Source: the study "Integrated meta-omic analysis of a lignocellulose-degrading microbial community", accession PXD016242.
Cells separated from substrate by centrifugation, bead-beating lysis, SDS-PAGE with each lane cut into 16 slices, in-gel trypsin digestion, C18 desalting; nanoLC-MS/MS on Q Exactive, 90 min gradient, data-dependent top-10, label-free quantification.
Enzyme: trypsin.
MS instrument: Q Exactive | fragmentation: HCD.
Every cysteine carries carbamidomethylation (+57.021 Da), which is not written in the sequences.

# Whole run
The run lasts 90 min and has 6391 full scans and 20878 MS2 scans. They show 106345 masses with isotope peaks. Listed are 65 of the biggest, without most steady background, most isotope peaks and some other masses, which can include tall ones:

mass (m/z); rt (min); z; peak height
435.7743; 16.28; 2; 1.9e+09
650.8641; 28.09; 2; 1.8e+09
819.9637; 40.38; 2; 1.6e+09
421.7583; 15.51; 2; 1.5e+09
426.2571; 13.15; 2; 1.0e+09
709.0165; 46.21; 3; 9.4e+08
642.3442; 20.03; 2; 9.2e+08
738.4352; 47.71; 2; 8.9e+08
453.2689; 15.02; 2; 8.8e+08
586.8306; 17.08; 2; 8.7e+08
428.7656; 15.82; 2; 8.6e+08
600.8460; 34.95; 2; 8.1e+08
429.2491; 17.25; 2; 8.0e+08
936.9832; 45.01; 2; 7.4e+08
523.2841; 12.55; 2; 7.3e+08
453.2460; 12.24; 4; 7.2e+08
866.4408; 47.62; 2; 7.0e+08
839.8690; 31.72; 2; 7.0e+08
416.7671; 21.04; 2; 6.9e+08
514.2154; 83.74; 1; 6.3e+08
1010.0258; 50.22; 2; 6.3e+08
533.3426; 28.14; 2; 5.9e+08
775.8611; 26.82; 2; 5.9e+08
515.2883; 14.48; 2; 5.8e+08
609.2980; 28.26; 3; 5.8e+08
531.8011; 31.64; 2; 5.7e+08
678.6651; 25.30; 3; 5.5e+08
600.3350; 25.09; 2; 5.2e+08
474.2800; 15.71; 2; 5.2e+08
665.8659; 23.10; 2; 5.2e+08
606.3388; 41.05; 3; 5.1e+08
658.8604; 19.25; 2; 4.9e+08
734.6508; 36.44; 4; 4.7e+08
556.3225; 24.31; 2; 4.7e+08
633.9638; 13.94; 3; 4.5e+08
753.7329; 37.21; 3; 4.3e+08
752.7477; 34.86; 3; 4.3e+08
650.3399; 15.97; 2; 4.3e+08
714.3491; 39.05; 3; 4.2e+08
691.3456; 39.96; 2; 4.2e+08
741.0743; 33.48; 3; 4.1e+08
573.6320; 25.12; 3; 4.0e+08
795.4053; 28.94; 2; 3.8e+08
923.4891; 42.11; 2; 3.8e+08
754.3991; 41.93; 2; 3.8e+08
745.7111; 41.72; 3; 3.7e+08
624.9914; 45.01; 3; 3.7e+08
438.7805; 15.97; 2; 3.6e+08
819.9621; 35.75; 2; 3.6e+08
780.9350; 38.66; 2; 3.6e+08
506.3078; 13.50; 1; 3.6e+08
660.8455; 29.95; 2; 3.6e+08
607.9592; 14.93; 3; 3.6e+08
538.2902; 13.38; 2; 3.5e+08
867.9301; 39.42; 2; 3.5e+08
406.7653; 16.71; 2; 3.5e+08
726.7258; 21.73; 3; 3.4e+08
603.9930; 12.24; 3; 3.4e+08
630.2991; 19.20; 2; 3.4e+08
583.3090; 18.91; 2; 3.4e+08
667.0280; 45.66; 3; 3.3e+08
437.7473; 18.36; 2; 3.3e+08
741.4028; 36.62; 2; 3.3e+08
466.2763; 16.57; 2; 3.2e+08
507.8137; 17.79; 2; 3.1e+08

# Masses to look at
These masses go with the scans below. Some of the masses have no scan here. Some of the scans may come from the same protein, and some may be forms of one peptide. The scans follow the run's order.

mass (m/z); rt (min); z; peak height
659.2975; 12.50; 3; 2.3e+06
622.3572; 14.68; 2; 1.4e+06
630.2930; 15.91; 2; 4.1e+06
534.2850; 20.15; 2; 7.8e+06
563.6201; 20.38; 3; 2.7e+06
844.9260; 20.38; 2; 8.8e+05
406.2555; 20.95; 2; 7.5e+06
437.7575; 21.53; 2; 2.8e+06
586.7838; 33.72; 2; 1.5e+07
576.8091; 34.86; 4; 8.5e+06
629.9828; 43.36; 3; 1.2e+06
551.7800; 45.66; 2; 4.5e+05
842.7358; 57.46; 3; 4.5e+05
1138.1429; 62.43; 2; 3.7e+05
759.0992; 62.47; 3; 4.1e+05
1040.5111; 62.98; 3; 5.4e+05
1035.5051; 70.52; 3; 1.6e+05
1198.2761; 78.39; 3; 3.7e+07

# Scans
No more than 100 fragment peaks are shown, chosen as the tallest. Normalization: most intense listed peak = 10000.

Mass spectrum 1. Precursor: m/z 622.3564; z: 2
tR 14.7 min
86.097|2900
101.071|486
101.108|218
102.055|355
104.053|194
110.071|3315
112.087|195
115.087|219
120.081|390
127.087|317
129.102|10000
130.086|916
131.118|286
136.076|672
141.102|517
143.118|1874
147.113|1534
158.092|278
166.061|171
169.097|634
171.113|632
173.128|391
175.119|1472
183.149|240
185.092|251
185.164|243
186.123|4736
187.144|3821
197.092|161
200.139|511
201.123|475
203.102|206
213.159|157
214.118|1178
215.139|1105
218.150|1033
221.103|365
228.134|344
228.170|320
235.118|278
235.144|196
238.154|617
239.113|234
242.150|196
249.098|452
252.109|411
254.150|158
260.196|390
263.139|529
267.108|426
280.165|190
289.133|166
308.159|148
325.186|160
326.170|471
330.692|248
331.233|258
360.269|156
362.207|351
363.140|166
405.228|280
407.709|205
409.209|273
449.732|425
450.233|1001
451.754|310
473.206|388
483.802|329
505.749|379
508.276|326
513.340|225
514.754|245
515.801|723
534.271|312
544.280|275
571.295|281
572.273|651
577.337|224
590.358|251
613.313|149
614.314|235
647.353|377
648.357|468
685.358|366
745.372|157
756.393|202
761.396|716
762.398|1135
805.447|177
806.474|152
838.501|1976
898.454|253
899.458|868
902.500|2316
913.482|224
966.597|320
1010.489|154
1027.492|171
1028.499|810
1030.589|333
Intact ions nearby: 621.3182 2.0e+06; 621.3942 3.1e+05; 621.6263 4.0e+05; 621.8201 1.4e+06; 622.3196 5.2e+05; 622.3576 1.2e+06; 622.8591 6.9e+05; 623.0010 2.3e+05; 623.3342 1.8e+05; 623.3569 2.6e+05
Peak labels:
- y1, 147.113
- y2, 218.150
- y3, 331.233
- y5, 577.337
- y7, 805.447
- y8, 902.500
- y8^2, 451.754
- y9, 1030.589
- y9^2, 515.801
- b2, 214.118
- b7^2, 407.709
- b8, 913.482
- y1-18, 129.102
- y1-17, 130.086
- y2-18, 200.139
- y2-17, 201.123
- y5-64, 513.340
- y8-64, 838.501
- y9-64, 966.597
- y9-64^2, 483.802
- b2-17, 197.092
- b3-17, 325.186
- a2, 186.123
- precursor-64^2, 590.358
- internal PLD, 326.170
- internal PLDM(+15.99), 473.206
- internal PLDM(+15.99)V, 572.273
- internal PLDM(+15.99)VI, 685.358
- immonium L/I, 86.097
- immonium K, 101.108
- immonium M, 104.053
Suggested sequence: NVKPLDM(+15.99)VIAK [0.99]
Protein: Peptidase M24 (Cthe_0541, A3DCU8, Acetivibrio thermocellus)

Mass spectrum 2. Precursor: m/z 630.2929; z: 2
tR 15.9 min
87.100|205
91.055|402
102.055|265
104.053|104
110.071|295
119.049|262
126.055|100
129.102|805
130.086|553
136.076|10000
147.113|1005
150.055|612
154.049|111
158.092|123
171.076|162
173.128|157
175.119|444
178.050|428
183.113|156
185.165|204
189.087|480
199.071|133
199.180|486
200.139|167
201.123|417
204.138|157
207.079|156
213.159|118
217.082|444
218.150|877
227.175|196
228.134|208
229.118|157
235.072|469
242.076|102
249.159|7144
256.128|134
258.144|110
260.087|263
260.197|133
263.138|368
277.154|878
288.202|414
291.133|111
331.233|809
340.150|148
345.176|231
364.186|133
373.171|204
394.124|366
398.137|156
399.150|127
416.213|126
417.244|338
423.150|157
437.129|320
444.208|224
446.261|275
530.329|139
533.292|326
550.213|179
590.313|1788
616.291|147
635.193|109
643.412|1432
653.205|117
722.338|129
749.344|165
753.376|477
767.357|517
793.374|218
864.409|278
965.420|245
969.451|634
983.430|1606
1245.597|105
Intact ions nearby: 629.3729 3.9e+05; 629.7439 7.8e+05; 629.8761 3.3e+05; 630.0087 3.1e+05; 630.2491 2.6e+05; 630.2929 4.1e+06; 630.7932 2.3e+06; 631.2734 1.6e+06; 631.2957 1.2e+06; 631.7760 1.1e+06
Peak labels: no ion series assigned
Suggested sequence: no peptide assigned

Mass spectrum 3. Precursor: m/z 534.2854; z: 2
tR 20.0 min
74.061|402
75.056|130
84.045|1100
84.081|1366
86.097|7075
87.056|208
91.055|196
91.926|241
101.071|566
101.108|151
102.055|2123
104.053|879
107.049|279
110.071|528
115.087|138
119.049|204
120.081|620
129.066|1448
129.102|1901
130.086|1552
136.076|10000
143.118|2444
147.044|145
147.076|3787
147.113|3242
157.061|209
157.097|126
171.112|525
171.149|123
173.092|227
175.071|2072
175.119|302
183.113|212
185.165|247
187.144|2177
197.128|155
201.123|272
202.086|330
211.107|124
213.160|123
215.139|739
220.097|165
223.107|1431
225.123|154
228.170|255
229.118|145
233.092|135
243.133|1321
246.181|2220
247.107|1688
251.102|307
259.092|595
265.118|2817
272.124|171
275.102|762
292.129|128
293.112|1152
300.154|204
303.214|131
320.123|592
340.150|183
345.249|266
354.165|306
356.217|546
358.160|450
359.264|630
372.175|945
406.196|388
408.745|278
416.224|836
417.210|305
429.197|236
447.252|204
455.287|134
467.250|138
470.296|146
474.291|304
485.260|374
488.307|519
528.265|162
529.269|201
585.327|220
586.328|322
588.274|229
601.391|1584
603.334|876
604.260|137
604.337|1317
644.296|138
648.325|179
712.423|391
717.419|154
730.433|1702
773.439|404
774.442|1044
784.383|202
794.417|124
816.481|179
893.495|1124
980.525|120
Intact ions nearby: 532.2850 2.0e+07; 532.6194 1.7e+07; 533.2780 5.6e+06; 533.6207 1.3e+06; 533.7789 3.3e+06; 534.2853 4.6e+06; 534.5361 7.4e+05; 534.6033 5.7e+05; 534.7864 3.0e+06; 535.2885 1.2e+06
Peak labels:
- y1, 147.113
- y2, 246.181
- y3, 359.264
- y4, 488.307
- y5, 601.391
- y6, 730.433
- y7, 893.495
- y7^2, 447.252
- y8, 980.525
- b2, 175.071
- y1-18, 129.102
- y1-17, 130.086
- y2-18, 228.170
- y4-18, 470.296
- y6-18, 712.423
- b2-18, 157.061
- b3-18, 320.123
- a2, 147.076
- internal IV-28, 185.165
- internal IV, 213.160
- internal EL-28, 215.139
- internal SY-28, 223.107
- internal EL-18, 225.123
- internal SY-18, 233.092
- internal EL, 243.133
- internal SY, 251.102
- internal YE-28, 265.118
- internal YE-18, 275.102
- internal YE, 293.112
- internal ELE-18, 354.165
- internal LEI, 356.217
- internal ELE, 372.175
- internal YEL, 406.196
- internal LEIV, 455.287
- internal ELEI, 485.260
- immonium E-18, 84.045
- immonium K-17, 84.081
- immonium L/I, 86.097
- immonium K, 101.108
- immonium E, 102.055
- immonium Y, 136.076
Suggested sequence: SSYELEIVK [0.99]
Protein: Peptidase M24 (Cthe_0541, A3DCU8, Acetivibrio thermocellus)

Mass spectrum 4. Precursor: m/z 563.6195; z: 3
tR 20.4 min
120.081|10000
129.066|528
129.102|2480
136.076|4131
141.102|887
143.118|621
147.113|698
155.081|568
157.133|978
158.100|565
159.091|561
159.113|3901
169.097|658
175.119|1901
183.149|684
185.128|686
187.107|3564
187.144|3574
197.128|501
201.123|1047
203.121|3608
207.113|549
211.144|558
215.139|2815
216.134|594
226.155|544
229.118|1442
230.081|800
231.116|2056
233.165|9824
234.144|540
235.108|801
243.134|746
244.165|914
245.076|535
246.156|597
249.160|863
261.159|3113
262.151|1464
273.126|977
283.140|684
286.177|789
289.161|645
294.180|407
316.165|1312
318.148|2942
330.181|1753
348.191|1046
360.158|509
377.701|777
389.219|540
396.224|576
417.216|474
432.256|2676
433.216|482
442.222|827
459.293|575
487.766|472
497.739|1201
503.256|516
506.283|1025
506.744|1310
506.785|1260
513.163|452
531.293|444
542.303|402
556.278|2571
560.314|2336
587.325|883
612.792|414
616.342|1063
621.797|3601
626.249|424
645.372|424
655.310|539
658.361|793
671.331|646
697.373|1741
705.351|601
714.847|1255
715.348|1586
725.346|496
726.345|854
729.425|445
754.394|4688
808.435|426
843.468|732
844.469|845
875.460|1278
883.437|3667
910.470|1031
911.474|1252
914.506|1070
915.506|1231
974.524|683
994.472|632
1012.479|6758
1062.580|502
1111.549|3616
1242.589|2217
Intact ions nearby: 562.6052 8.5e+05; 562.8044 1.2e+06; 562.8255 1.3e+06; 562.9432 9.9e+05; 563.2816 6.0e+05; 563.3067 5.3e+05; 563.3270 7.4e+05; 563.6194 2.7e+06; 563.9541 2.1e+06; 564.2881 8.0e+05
Peak labels:
- y1, 175.119
- y2, 262.151
- y4, 432.256
- y5, 560.314
- y6, 697.373
- y7, 754.394
- y7^2, 377.701
- y8, 883.437
- y8^2, 442.222
- y9, 1012.479
- y9^2, 506.744
- y10, 1111.549
- y10^2, 556.278
- y11, 1242.589
- y11^2, 621.797
- y12^2, 671.331
- y13^2, 714.847
- b2, 261.159
- b3, 348.191
- y5-18, 542.303
- y8-18^2, 433.216
- y9-18, 994.472
- y9-18^2, 497.739
- y11-18^2, 612.792
- b3-18, 330.181
- b13-18^2, 705.351
- a2, 233.165
- internal SV-28, 159.113
- internal SV-18, 169.097
- internal SV, 187.107
- internal IS, 201.123
- internal VM-28, 203.121
- internal FS-28, 207.113
- internal VE, 229.118
- internal VM, 231.116
- internal FS, 235.108
- internal SVM, 318.148
- internal MVE, 360.158
- internal SVMV, 417.216
- immonium F, 120.081
- y13^2 isotope, 715.348
Suggested sequence: LFSVMVEEGHQGISR [0.99]
Protein: Peptidase M24 (Cthe_0541, A3DCU8, Acetivibrio thermocellus)
Likely co-fragmented peptide: YM(+15.99)SDIPGVYWSKPK (3+), giving y1 147.113, y2 244.165, y4 459.293, b4 513.163, b5 626.249, y5 645.372, y6 808.435

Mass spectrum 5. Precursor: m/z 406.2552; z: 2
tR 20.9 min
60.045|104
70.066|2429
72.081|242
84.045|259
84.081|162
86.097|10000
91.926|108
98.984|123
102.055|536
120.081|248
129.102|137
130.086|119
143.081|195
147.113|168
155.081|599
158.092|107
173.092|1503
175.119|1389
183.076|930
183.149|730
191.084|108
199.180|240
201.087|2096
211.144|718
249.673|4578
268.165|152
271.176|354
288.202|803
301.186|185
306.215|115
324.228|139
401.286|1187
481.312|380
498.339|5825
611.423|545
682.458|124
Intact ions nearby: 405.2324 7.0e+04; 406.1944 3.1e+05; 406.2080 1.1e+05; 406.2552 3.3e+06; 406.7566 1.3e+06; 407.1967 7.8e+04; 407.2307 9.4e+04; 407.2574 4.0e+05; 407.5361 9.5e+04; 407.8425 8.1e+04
Peak labels:
- y1, 175.119
- y2, 288.202
- y3, 401.286
- y4, 498.339
- y4^2, 249.673
- y5, 611.423
- y5^2, 306.215
- y6, 682.458
- b2, 201.087
- y1-17, 158.092
- y2-17, 271.176
- y4-17, 481.312
- b2-18, 183.076
- a1, 102.055
- a2, 173.092
- internal LP-28, 183.149
- internal LP, 211.144
- internal LPL, 324.228
- immonium P, 70.066
- immonium E-18, 84.045
- immonium L/I, 86.097
Suggested sequence: EALPLIR [0.75]; alternatively EALPIIR [0.25]
Protein: Phenylacetate-coenzyme A ligase (paaK, L7VIC2, Thermoclostridium stercorarium)

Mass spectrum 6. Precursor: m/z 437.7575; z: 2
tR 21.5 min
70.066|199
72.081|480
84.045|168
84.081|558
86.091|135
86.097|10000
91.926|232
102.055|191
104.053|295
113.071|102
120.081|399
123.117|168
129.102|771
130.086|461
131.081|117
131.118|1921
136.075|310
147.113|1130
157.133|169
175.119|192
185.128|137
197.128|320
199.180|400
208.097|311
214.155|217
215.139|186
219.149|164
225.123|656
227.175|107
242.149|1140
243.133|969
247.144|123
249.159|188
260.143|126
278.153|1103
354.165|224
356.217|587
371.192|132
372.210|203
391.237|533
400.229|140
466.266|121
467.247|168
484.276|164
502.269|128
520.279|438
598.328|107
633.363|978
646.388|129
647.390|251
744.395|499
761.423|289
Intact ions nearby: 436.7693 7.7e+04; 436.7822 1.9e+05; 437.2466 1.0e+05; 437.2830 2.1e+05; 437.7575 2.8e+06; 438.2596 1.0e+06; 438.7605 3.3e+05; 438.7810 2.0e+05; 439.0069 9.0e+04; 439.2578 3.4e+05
Peak labels:
- y1, 147.113
- y2, 278.153
- y3, 391.237
- y4, 520.279
- y5, 633.363
- y6, 761.423
- b2, 242.149
- b4, 484.276
- y1-18, 129.102
- y1-17, 130.086
- y2-18, 260.143
- y4-18, 502.269
- y6-17, 744.395
- b2-17, 225.123
- b4-18, 466.266
- b4-17, 467.247
- a2, 214.155
- internal IQ(+0.98)-28, 215.139
- internal IQ(+0.98), 243.133
- internal IQ(+0.98)I, 356.217
- internal QIQ(+0.98), 371.192
- immonium Q-17, 84.045
- immonium K-17, 84.081
- immonium L/I, 86.097
- immonium M, 104.053
Suggested sequence: LQIQ(+0.98)IMK [0.98]
Protein: Phenylacetate-coenzyme A ligase (paaK, L7VIC2, Thermoclostridium stercorarium)

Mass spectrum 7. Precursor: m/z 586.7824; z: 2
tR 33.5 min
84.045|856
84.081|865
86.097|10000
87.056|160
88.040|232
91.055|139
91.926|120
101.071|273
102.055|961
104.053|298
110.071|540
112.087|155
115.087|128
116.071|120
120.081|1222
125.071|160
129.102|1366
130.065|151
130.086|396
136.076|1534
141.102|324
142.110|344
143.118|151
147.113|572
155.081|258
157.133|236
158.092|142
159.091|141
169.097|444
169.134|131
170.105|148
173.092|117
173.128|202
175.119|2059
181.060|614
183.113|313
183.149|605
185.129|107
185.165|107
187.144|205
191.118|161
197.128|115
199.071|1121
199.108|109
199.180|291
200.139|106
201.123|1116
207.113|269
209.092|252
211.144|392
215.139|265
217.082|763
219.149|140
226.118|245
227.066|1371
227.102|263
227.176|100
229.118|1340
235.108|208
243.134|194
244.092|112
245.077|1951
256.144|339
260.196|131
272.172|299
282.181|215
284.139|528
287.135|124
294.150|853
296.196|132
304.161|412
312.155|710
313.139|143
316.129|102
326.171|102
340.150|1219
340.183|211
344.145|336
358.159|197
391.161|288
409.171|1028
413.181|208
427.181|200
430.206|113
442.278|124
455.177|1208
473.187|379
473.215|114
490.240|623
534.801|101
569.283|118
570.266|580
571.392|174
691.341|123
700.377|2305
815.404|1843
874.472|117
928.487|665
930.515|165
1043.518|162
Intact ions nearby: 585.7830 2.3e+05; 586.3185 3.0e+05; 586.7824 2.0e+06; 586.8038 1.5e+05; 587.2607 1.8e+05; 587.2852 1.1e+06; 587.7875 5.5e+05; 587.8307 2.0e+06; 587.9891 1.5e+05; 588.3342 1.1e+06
Peak labels: no ion series assigned
Suggested sequence: no peptide assigned

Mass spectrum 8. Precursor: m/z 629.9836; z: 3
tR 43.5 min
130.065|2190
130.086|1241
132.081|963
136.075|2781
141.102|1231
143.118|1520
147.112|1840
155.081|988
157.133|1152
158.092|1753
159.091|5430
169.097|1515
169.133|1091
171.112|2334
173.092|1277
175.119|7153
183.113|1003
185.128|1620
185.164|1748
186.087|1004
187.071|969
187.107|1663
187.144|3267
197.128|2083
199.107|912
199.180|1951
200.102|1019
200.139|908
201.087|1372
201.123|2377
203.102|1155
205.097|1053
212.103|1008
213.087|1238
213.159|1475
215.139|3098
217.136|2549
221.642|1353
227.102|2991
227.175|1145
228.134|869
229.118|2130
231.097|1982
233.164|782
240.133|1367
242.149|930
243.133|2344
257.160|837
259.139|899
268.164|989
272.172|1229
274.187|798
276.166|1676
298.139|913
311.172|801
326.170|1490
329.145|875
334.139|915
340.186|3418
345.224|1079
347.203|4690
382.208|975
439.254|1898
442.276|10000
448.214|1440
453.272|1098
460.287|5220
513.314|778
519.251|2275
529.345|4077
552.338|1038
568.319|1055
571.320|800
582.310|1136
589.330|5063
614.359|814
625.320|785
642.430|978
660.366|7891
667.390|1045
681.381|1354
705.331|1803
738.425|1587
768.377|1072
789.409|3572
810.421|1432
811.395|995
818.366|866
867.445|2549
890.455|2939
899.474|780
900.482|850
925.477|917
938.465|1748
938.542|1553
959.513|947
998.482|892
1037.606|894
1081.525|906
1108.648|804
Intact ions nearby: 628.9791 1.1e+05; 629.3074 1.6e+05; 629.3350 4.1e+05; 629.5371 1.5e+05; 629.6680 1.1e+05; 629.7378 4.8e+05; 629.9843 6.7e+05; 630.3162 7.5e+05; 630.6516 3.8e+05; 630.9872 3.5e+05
Peak labels:
- y1, 175.119
- y2, 276.166
- y3, 347.203
- y4, 460.287
- y5, 589.330
- y6, 660.366
- y7, 789.409
- y8, 890.455
- b2, 197.128
- b3, 326.170
- b4, 439.254
- b5, 552.338
- b6, 681.381
- b7, 810.421
- b8, 867.445
- b9, 998.482
- y1-17, 158.092
- y2-17, 259.139
- y4-18, 442.276
- y4-18^2, 221.642
- y5-18, 571.320
- b10-18, 1081.525
- a2, 169.133
- internal PEI, 340.186
- internal PEIL, 453.272
- internal PEILE, 582.310
Suggested sequence: VPEILEEGMTEAELATR [0.99]
Protein: Peptidase M24 (Cthe_0541, A3DCU8, Acetivibrio thermocellus)

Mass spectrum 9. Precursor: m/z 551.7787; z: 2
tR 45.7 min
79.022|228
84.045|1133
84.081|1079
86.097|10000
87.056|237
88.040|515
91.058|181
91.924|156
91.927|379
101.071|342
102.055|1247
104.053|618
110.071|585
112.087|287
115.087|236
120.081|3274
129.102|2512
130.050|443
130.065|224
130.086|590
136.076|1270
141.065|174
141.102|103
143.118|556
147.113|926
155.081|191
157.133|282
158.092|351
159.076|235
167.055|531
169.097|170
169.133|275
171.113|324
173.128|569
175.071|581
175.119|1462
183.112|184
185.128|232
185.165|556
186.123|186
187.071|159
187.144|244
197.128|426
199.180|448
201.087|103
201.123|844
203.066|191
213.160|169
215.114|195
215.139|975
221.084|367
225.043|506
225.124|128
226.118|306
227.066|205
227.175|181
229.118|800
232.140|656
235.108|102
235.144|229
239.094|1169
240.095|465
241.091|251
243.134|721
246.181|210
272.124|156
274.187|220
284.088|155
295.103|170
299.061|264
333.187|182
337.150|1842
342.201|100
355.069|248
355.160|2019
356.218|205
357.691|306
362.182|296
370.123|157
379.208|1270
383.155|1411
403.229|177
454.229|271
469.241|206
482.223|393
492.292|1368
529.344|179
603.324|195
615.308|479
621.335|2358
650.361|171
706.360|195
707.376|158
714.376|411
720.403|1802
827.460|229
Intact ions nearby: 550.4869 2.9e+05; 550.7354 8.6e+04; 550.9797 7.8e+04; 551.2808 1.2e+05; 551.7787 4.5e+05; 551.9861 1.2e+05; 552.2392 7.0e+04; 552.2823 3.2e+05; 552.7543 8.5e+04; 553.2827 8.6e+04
Peak labels:
- y1, 175.119
- y2, 232.140
- y3, 379.208
- y4, 492.292
- y5, 621.335
- y6, 720.403
- b2, 227.066
- b3, 284.088
- b4, 383.155
- b5, 482.223
- y1-17, 158.092
- y2-17, 215.114
- y3-17, 362.182
- y5-18, 603.324
- a1, 84.045
- a4, 355.160
- a5, 454.229
- internal VE-28, 201.123
- internal EI-28, 215.139
- internal EI-18, 225.124
- internal VE, 229.118
- internal EI, 243.134
- internal DGV, 272.124
- internal VEI, 342.201
- immonium L/I, 86.097
- immonium D, 88.040
- immonium Q, 101.071
- immonium E, 102.055
- immonium R-17, 112.087
- immonium F, 120.081
Suggested sequence: (-17.03)-QDGVVEIFGR [0.99]
Protein: Spermidine/putrescine import ATP-binding protein PotA (potA, A3DDF6, Acetivibrio thermocellus)

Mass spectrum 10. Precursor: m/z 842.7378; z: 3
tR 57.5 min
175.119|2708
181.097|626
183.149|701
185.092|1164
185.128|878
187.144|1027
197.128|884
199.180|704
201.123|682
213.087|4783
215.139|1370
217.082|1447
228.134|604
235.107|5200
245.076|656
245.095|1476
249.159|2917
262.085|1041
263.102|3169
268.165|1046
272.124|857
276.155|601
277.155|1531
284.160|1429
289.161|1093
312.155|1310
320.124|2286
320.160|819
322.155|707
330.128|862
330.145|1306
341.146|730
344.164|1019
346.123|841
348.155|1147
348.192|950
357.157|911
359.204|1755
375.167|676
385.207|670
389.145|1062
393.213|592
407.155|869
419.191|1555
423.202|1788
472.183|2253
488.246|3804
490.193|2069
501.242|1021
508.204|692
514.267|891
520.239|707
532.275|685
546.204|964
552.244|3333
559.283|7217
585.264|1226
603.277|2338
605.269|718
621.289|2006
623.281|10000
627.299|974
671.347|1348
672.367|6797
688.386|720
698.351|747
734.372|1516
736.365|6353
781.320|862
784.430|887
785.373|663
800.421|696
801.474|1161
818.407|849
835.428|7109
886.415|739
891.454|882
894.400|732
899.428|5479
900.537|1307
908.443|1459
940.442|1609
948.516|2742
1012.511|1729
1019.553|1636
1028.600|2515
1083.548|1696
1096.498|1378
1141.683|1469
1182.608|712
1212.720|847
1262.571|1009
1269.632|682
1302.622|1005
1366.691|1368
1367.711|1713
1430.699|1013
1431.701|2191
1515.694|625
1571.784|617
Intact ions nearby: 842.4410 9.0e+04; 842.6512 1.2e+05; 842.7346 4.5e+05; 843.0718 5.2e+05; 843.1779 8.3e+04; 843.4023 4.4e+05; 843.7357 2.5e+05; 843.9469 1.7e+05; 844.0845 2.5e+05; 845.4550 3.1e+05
Peak labels:
- y1, 175.119
- y2, 322.155
- y3, 423.202
- y4, 552.244
- y5, 623.281
- y6, 736.365
- y7, 899.428
- y8, 1012.511
- y9, 1083.548
- y12, 1430.699
- b2, 263.102
- b3, 320.124
- b4, 407.155
- b5, 508.204
- b6, 621.289
- b7, 734.372
- b10, 1096.498
- y3-64, 359.204
- y4-64, 488.246
- y5-64, 559.283
- y5-18, 605.269
- y6-64, 672.367
- y7-64, 835.428
- y8-64, 948.516
- y9-64, 1019.553
- y10-64, 1182.608
- y12-64, 1366.691
- b2-18, 245.095
- b4-18, 389.145
- b5-18, 490.193
- b6-18, 603.277
- b12-18, 1262.571
- a2, 235.107
- internal PS, 185.092
- internal AL, 185.128
- internal TI-28, 187.144
- internal TI-18, 197.128
- internal TI, 215.139
- internal LY-28, 249.159
- internal TC, 262.085
- internal LY, 277.155
- internal PSY-18, 330.145
- internal PSY, 348.155
- internal YAL, 348.192
- internal LTC-18, 357.157
- internal LTC, 375.167
- internal PSYA, 419.191
- internal PSYAL, 532.275
Suggested sequence: DFGSTILTCTPSYALYIAETM(+15.99)R [0.99]
Protein: Phenylacetate-coenzyme A ligase (paaK, L7VIC2, Thermoclostridium stercorarium)

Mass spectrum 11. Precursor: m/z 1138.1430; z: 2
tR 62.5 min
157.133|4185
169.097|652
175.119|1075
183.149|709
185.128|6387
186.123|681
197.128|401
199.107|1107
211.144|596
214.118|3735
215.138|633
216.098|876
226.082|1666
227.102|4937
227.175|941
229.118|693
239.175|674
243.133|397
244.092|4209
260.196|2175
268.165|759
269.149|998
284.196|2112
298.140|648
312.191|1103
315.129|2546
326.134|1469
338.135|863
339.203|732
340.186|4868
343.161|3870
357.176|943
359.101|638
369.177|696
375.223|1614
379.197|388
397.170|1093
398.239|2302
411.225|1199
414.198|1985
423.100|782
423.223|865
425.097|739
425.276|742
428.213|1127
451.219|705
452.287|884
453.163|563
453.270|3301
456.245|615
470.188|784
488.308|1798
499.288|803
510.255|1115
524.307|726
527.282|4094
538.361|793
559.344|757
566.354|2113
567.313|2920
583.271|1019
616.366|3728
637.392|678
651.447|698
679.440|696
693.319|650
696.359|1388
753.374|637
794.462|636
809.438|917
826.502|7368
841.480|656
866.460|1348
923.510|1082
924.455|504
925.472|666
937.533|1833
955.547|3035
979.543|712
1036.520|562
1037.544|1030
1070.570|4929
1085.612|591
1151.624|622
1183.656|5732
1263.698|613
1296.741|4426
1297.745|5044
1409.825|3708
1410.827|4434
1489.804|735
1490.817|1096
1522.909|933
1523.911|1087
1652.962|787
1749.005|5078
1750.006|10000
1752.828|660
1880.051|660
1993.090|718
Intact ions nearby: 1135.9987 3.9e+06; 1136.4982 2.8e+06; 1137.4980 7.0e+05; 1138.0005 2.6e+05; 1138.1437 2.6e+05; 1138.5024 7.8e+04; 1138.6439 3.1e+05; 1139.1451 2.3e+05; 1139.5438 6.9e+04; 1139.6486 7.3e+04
Peak labels:
- y2, 260.196
- y3, 375.223
- y4, 488.308
- y5, 559.344
- y6, 616.366
- y8, 826.502
- y9, 955.547
- y10, 1070.570
- y11, 1183.656
- y12, 1296.741
- y13, 1409.825
- y14, 1522.909
- y16, 1749.005
- b2, 185.128
- b3, 284.196
- b4, 398.239
- b5, 527.282
- b7, 753.374
- b8, 866.460
- b9, 979.543
- y9-18, 937.533
- b5-17, 510.255
- a2, 157.133
- a5, 499.288
- internal PLG, 268.165
- internal PLGA, 339.203
- internal PEI, 340.186
- internal VNE, 343.161
- internal GALD, 357.176
- internal PLGAL, 452.287
- internal PEIL, 453.270
- internal IVNE, 456.245
- internal NEPE, 470.188
- internal PEILL, 566.354
- internal PLGALD, 567.313
- internal PEILLL, 679.440
- y12 isotope, 1297.745
- y13 isotope, 1410.827
- y14 isotope, 1523.911
- y16 isotope, 1750.006
Suggested sequence: AIVNEPEILLLDEPLGALDLK [0.99]
Protein: Spermidine/putrescine import ATP-binding protein PotA (potA, A3DDF6, Acetivibrio thermocellus)

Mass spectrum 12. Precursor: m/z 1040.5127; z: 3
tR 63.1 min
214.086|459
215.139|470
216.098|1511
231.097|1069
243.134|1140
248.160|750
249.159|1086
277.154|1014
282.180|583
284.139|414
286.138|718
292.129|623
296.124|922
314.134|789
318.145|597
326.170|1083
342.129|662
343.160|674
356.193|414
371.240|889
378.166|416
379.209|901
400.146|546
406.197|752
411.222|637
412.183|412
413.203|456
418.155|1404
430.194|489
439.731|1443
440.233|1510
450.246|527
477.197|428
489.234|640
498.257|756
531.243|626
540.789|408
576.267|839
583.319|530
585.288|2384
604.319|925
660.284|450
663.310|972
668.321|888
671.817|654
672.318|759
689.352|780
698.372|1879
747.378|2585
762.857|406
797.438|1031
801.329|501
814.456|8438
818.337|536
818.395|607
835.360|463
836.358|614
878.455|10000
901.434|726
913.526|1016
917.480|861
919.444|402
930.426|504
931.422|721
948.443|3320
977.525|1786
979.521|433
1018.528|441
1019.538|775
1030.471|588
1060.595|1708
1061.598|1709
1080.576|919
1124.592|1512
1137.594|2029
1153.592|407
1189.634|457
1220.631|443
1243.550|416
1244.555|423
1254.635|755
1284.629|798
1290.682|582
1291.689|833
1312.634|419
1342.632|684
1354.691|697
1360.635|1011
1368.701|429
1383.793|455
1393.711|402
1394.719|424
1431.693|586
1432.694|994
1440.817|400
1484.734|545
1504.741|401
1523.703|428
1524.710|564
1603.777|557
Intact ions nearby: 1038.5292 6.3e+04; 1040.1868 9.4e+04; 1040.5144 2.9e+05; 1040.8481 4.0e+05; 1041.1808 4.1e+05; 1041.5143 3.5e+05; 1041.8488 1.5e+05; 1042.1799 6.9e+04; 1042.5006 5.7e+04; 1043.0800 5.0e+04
Peak labels:
- y3, 450.246
- y5, 668.321
- y7, 878.455
- y7^2, 439.731
- y8, 977.525
- y9, 1124.592
- y11, 1354.691
- b3, 286.138
- b4, 343.160
- b5, 430.194
- b8, 835.360
- b9, 948.443
- b13, 1360.635
- b14, 1523.703
- y5-64, 604.319
- y7-64, 814.456
- y8-64, 913.526
- y9-64, 1060.595
- y10-64, 1189.634
- y11-64, 1290.682
- b5-18, 412.183
- b8-17, 818.337
- b9-18, 930.426
- b9-17, 931.422
- b12-18, 1243.550
- b13-18, 1342.632
- internal PIA, 282.180
- internal PDT-18, 296.124
- internal PDT, 314.134
- internal LPD, 326.170
- internal QNL, 356.193
- internal TEF, 378.166
- internal YLE, 406.197
- internal PDTV, 413.203
- internal PDTVY, 576.267
- internal PDTVYL, 689.352
- y7^2 isotope, 440.233
- y9-64 isotope, 1061.598
- b12-18 isotope, 1244.555
- y11-64 isotope, 1291.689
- b14 isotope, 1524.710
Suggested sequence: DAVGSYQNLPDTVYLETEFVPIAM(+15.99)FQR [0.90]
Protein: Peptidase M24 (Cthe_0541, A3DCU8, Acetivibrio thermocellus)

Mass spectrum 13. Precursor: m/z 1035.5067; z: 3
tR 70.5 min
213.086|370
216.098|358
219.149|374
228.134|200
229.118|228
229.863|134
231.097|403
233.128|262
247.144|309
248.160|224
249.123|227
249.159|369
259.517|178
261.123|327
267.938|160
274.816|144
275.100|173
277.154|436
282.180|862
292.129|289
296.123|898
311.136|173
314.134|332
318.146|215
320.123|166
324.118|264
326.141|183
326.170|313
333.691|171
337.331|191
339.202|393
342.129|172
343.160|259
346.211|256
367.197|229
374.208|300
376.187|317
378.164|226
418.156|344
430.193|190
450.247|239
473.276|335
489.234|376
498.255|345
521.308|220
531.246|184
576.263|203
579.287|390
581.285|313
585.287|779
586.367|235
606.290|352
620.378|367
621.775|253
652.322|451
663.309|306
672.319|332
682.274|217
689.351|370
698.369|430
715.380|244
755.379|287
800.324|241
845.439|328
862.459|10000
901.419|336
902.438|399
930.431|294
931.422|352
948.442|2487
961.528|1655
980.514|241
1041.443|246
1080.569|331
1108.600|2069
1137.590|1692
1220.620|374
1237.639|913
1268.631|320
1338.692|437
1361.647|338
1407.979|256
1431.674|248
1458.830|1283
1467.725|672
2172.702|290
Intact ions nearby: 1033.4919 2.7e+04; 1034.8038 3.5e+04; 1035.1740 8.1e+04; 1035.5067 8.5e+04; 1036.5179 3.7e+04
Peak labels:
- y3, 450.247
- y4, 581.285
- y5, 652.322
- y7, 862.459
- y8, 961.528
- y9, 1108.600
- y10, 1237.639
- y11, 1338.692
- y12, 1467.725
- b4, 343.160
- b5, 430.193
- b9, 948.442
- y7-17, 845.439
- y10-17, 1220.620
- b9-18, 930.431
- b9-17, 931.422
- internal PD, 213.086
- internal FV-28, 219.149
- internal NL, 228.134
- internal ET, 231.097
- internal FV, 247.144
- internal YL-28, 249.159
- internal YL, 277.154
- internal PIA, 282.180
- internal YQ, 292.129
- internal PDT-18, 296.123
- internal PDT, 314.134
- internal LPD, 326.170
- internal EFV, 376.187
- internal TEF, 378.164
- internal PDTVY, 576.263
- internal PDTVYL, 689.351
Suggested sequence: DAVGSYQNLPDTVYLETEFVPIAMFQR as its M+1 isotope [0.90]
Protein: Peptidase M24 (Cthe_0541, A3DCU8, Acetivibrio thermocellus)

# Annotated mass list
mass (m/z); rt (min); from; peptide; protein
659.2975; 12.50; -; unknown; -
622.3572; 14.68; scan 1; NVKPLDM(+15.99)VIAK; Peptidase M24 (A3DCU8)
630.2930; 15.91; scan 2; unknown; -
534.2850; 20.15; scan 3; SSYELEIVK; Peptidase M24 (A3DCU8)
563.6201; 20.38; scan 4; LFSVMVEEGHQGISR; Peptidase M24 (A3DCU8)
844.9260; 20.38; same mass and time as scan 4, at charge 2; LFSVMVEEGHQGISR; Peptidase M24 (A3DCU8)
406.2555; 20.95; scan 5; EALPLIR (I or L uncertain); paaK
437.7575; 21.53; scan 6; LQIQ(+0.98)IMK; paaK
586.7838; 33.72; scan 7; unknown; -
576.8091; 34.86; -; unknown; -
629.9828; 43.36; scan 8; VPEILEEGMTEAELATR; Peptidase M24 (A3DCU8)
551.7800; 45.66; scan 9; (-17.03)-QDGVVEIFGR; potA
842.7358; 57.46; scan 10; DFGSTILTCTPSYALYIAETM(+15.99)R; paaK
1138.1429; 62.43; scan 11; AIVNEPEILLLDEPLGALDLK; potA
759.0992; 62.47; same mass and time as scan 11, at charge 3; AIVNEPEILLLDEPLGALDLK; potA
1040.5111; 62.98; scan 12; DAVGSYQNLPDTVYLETEFVPIAM(+15.99)FQR; Peptidase M24 (A3DCU8)
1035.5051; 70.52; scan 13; DAVGSYQNLPDTVYLETEFVPIAMFQR as its M+1 isotope; Peptidase M24 (A3DCU8)
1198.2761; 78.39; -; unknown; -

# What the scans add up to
- Scans 1, 3, 4, 8, 12 and 13: 5 peptides of Peptidase M24 (Cthe_0541, A3DCU8, Acetivibrio thermocellus). These scans cover residues 87-113, 122-132, 138-146 and 160-191 of its 397 residues.
- Scans 5, 6 and 10: 3 peptides of Phenylacetate-coenzyme A ligase (paaK, L7VIC2, Thermoclostridium stercorarium). These scans cover residues 166-194 and 292-298 of its 435 residues.
- Scans 9 and 11: 2 peptides of Spermidine/putrescine import ATP-binding protein PotA (potA, A3DDF6, Acetivibrio thermocellus). These scans cover residues 150-170 and 249-258 of its 352 residues.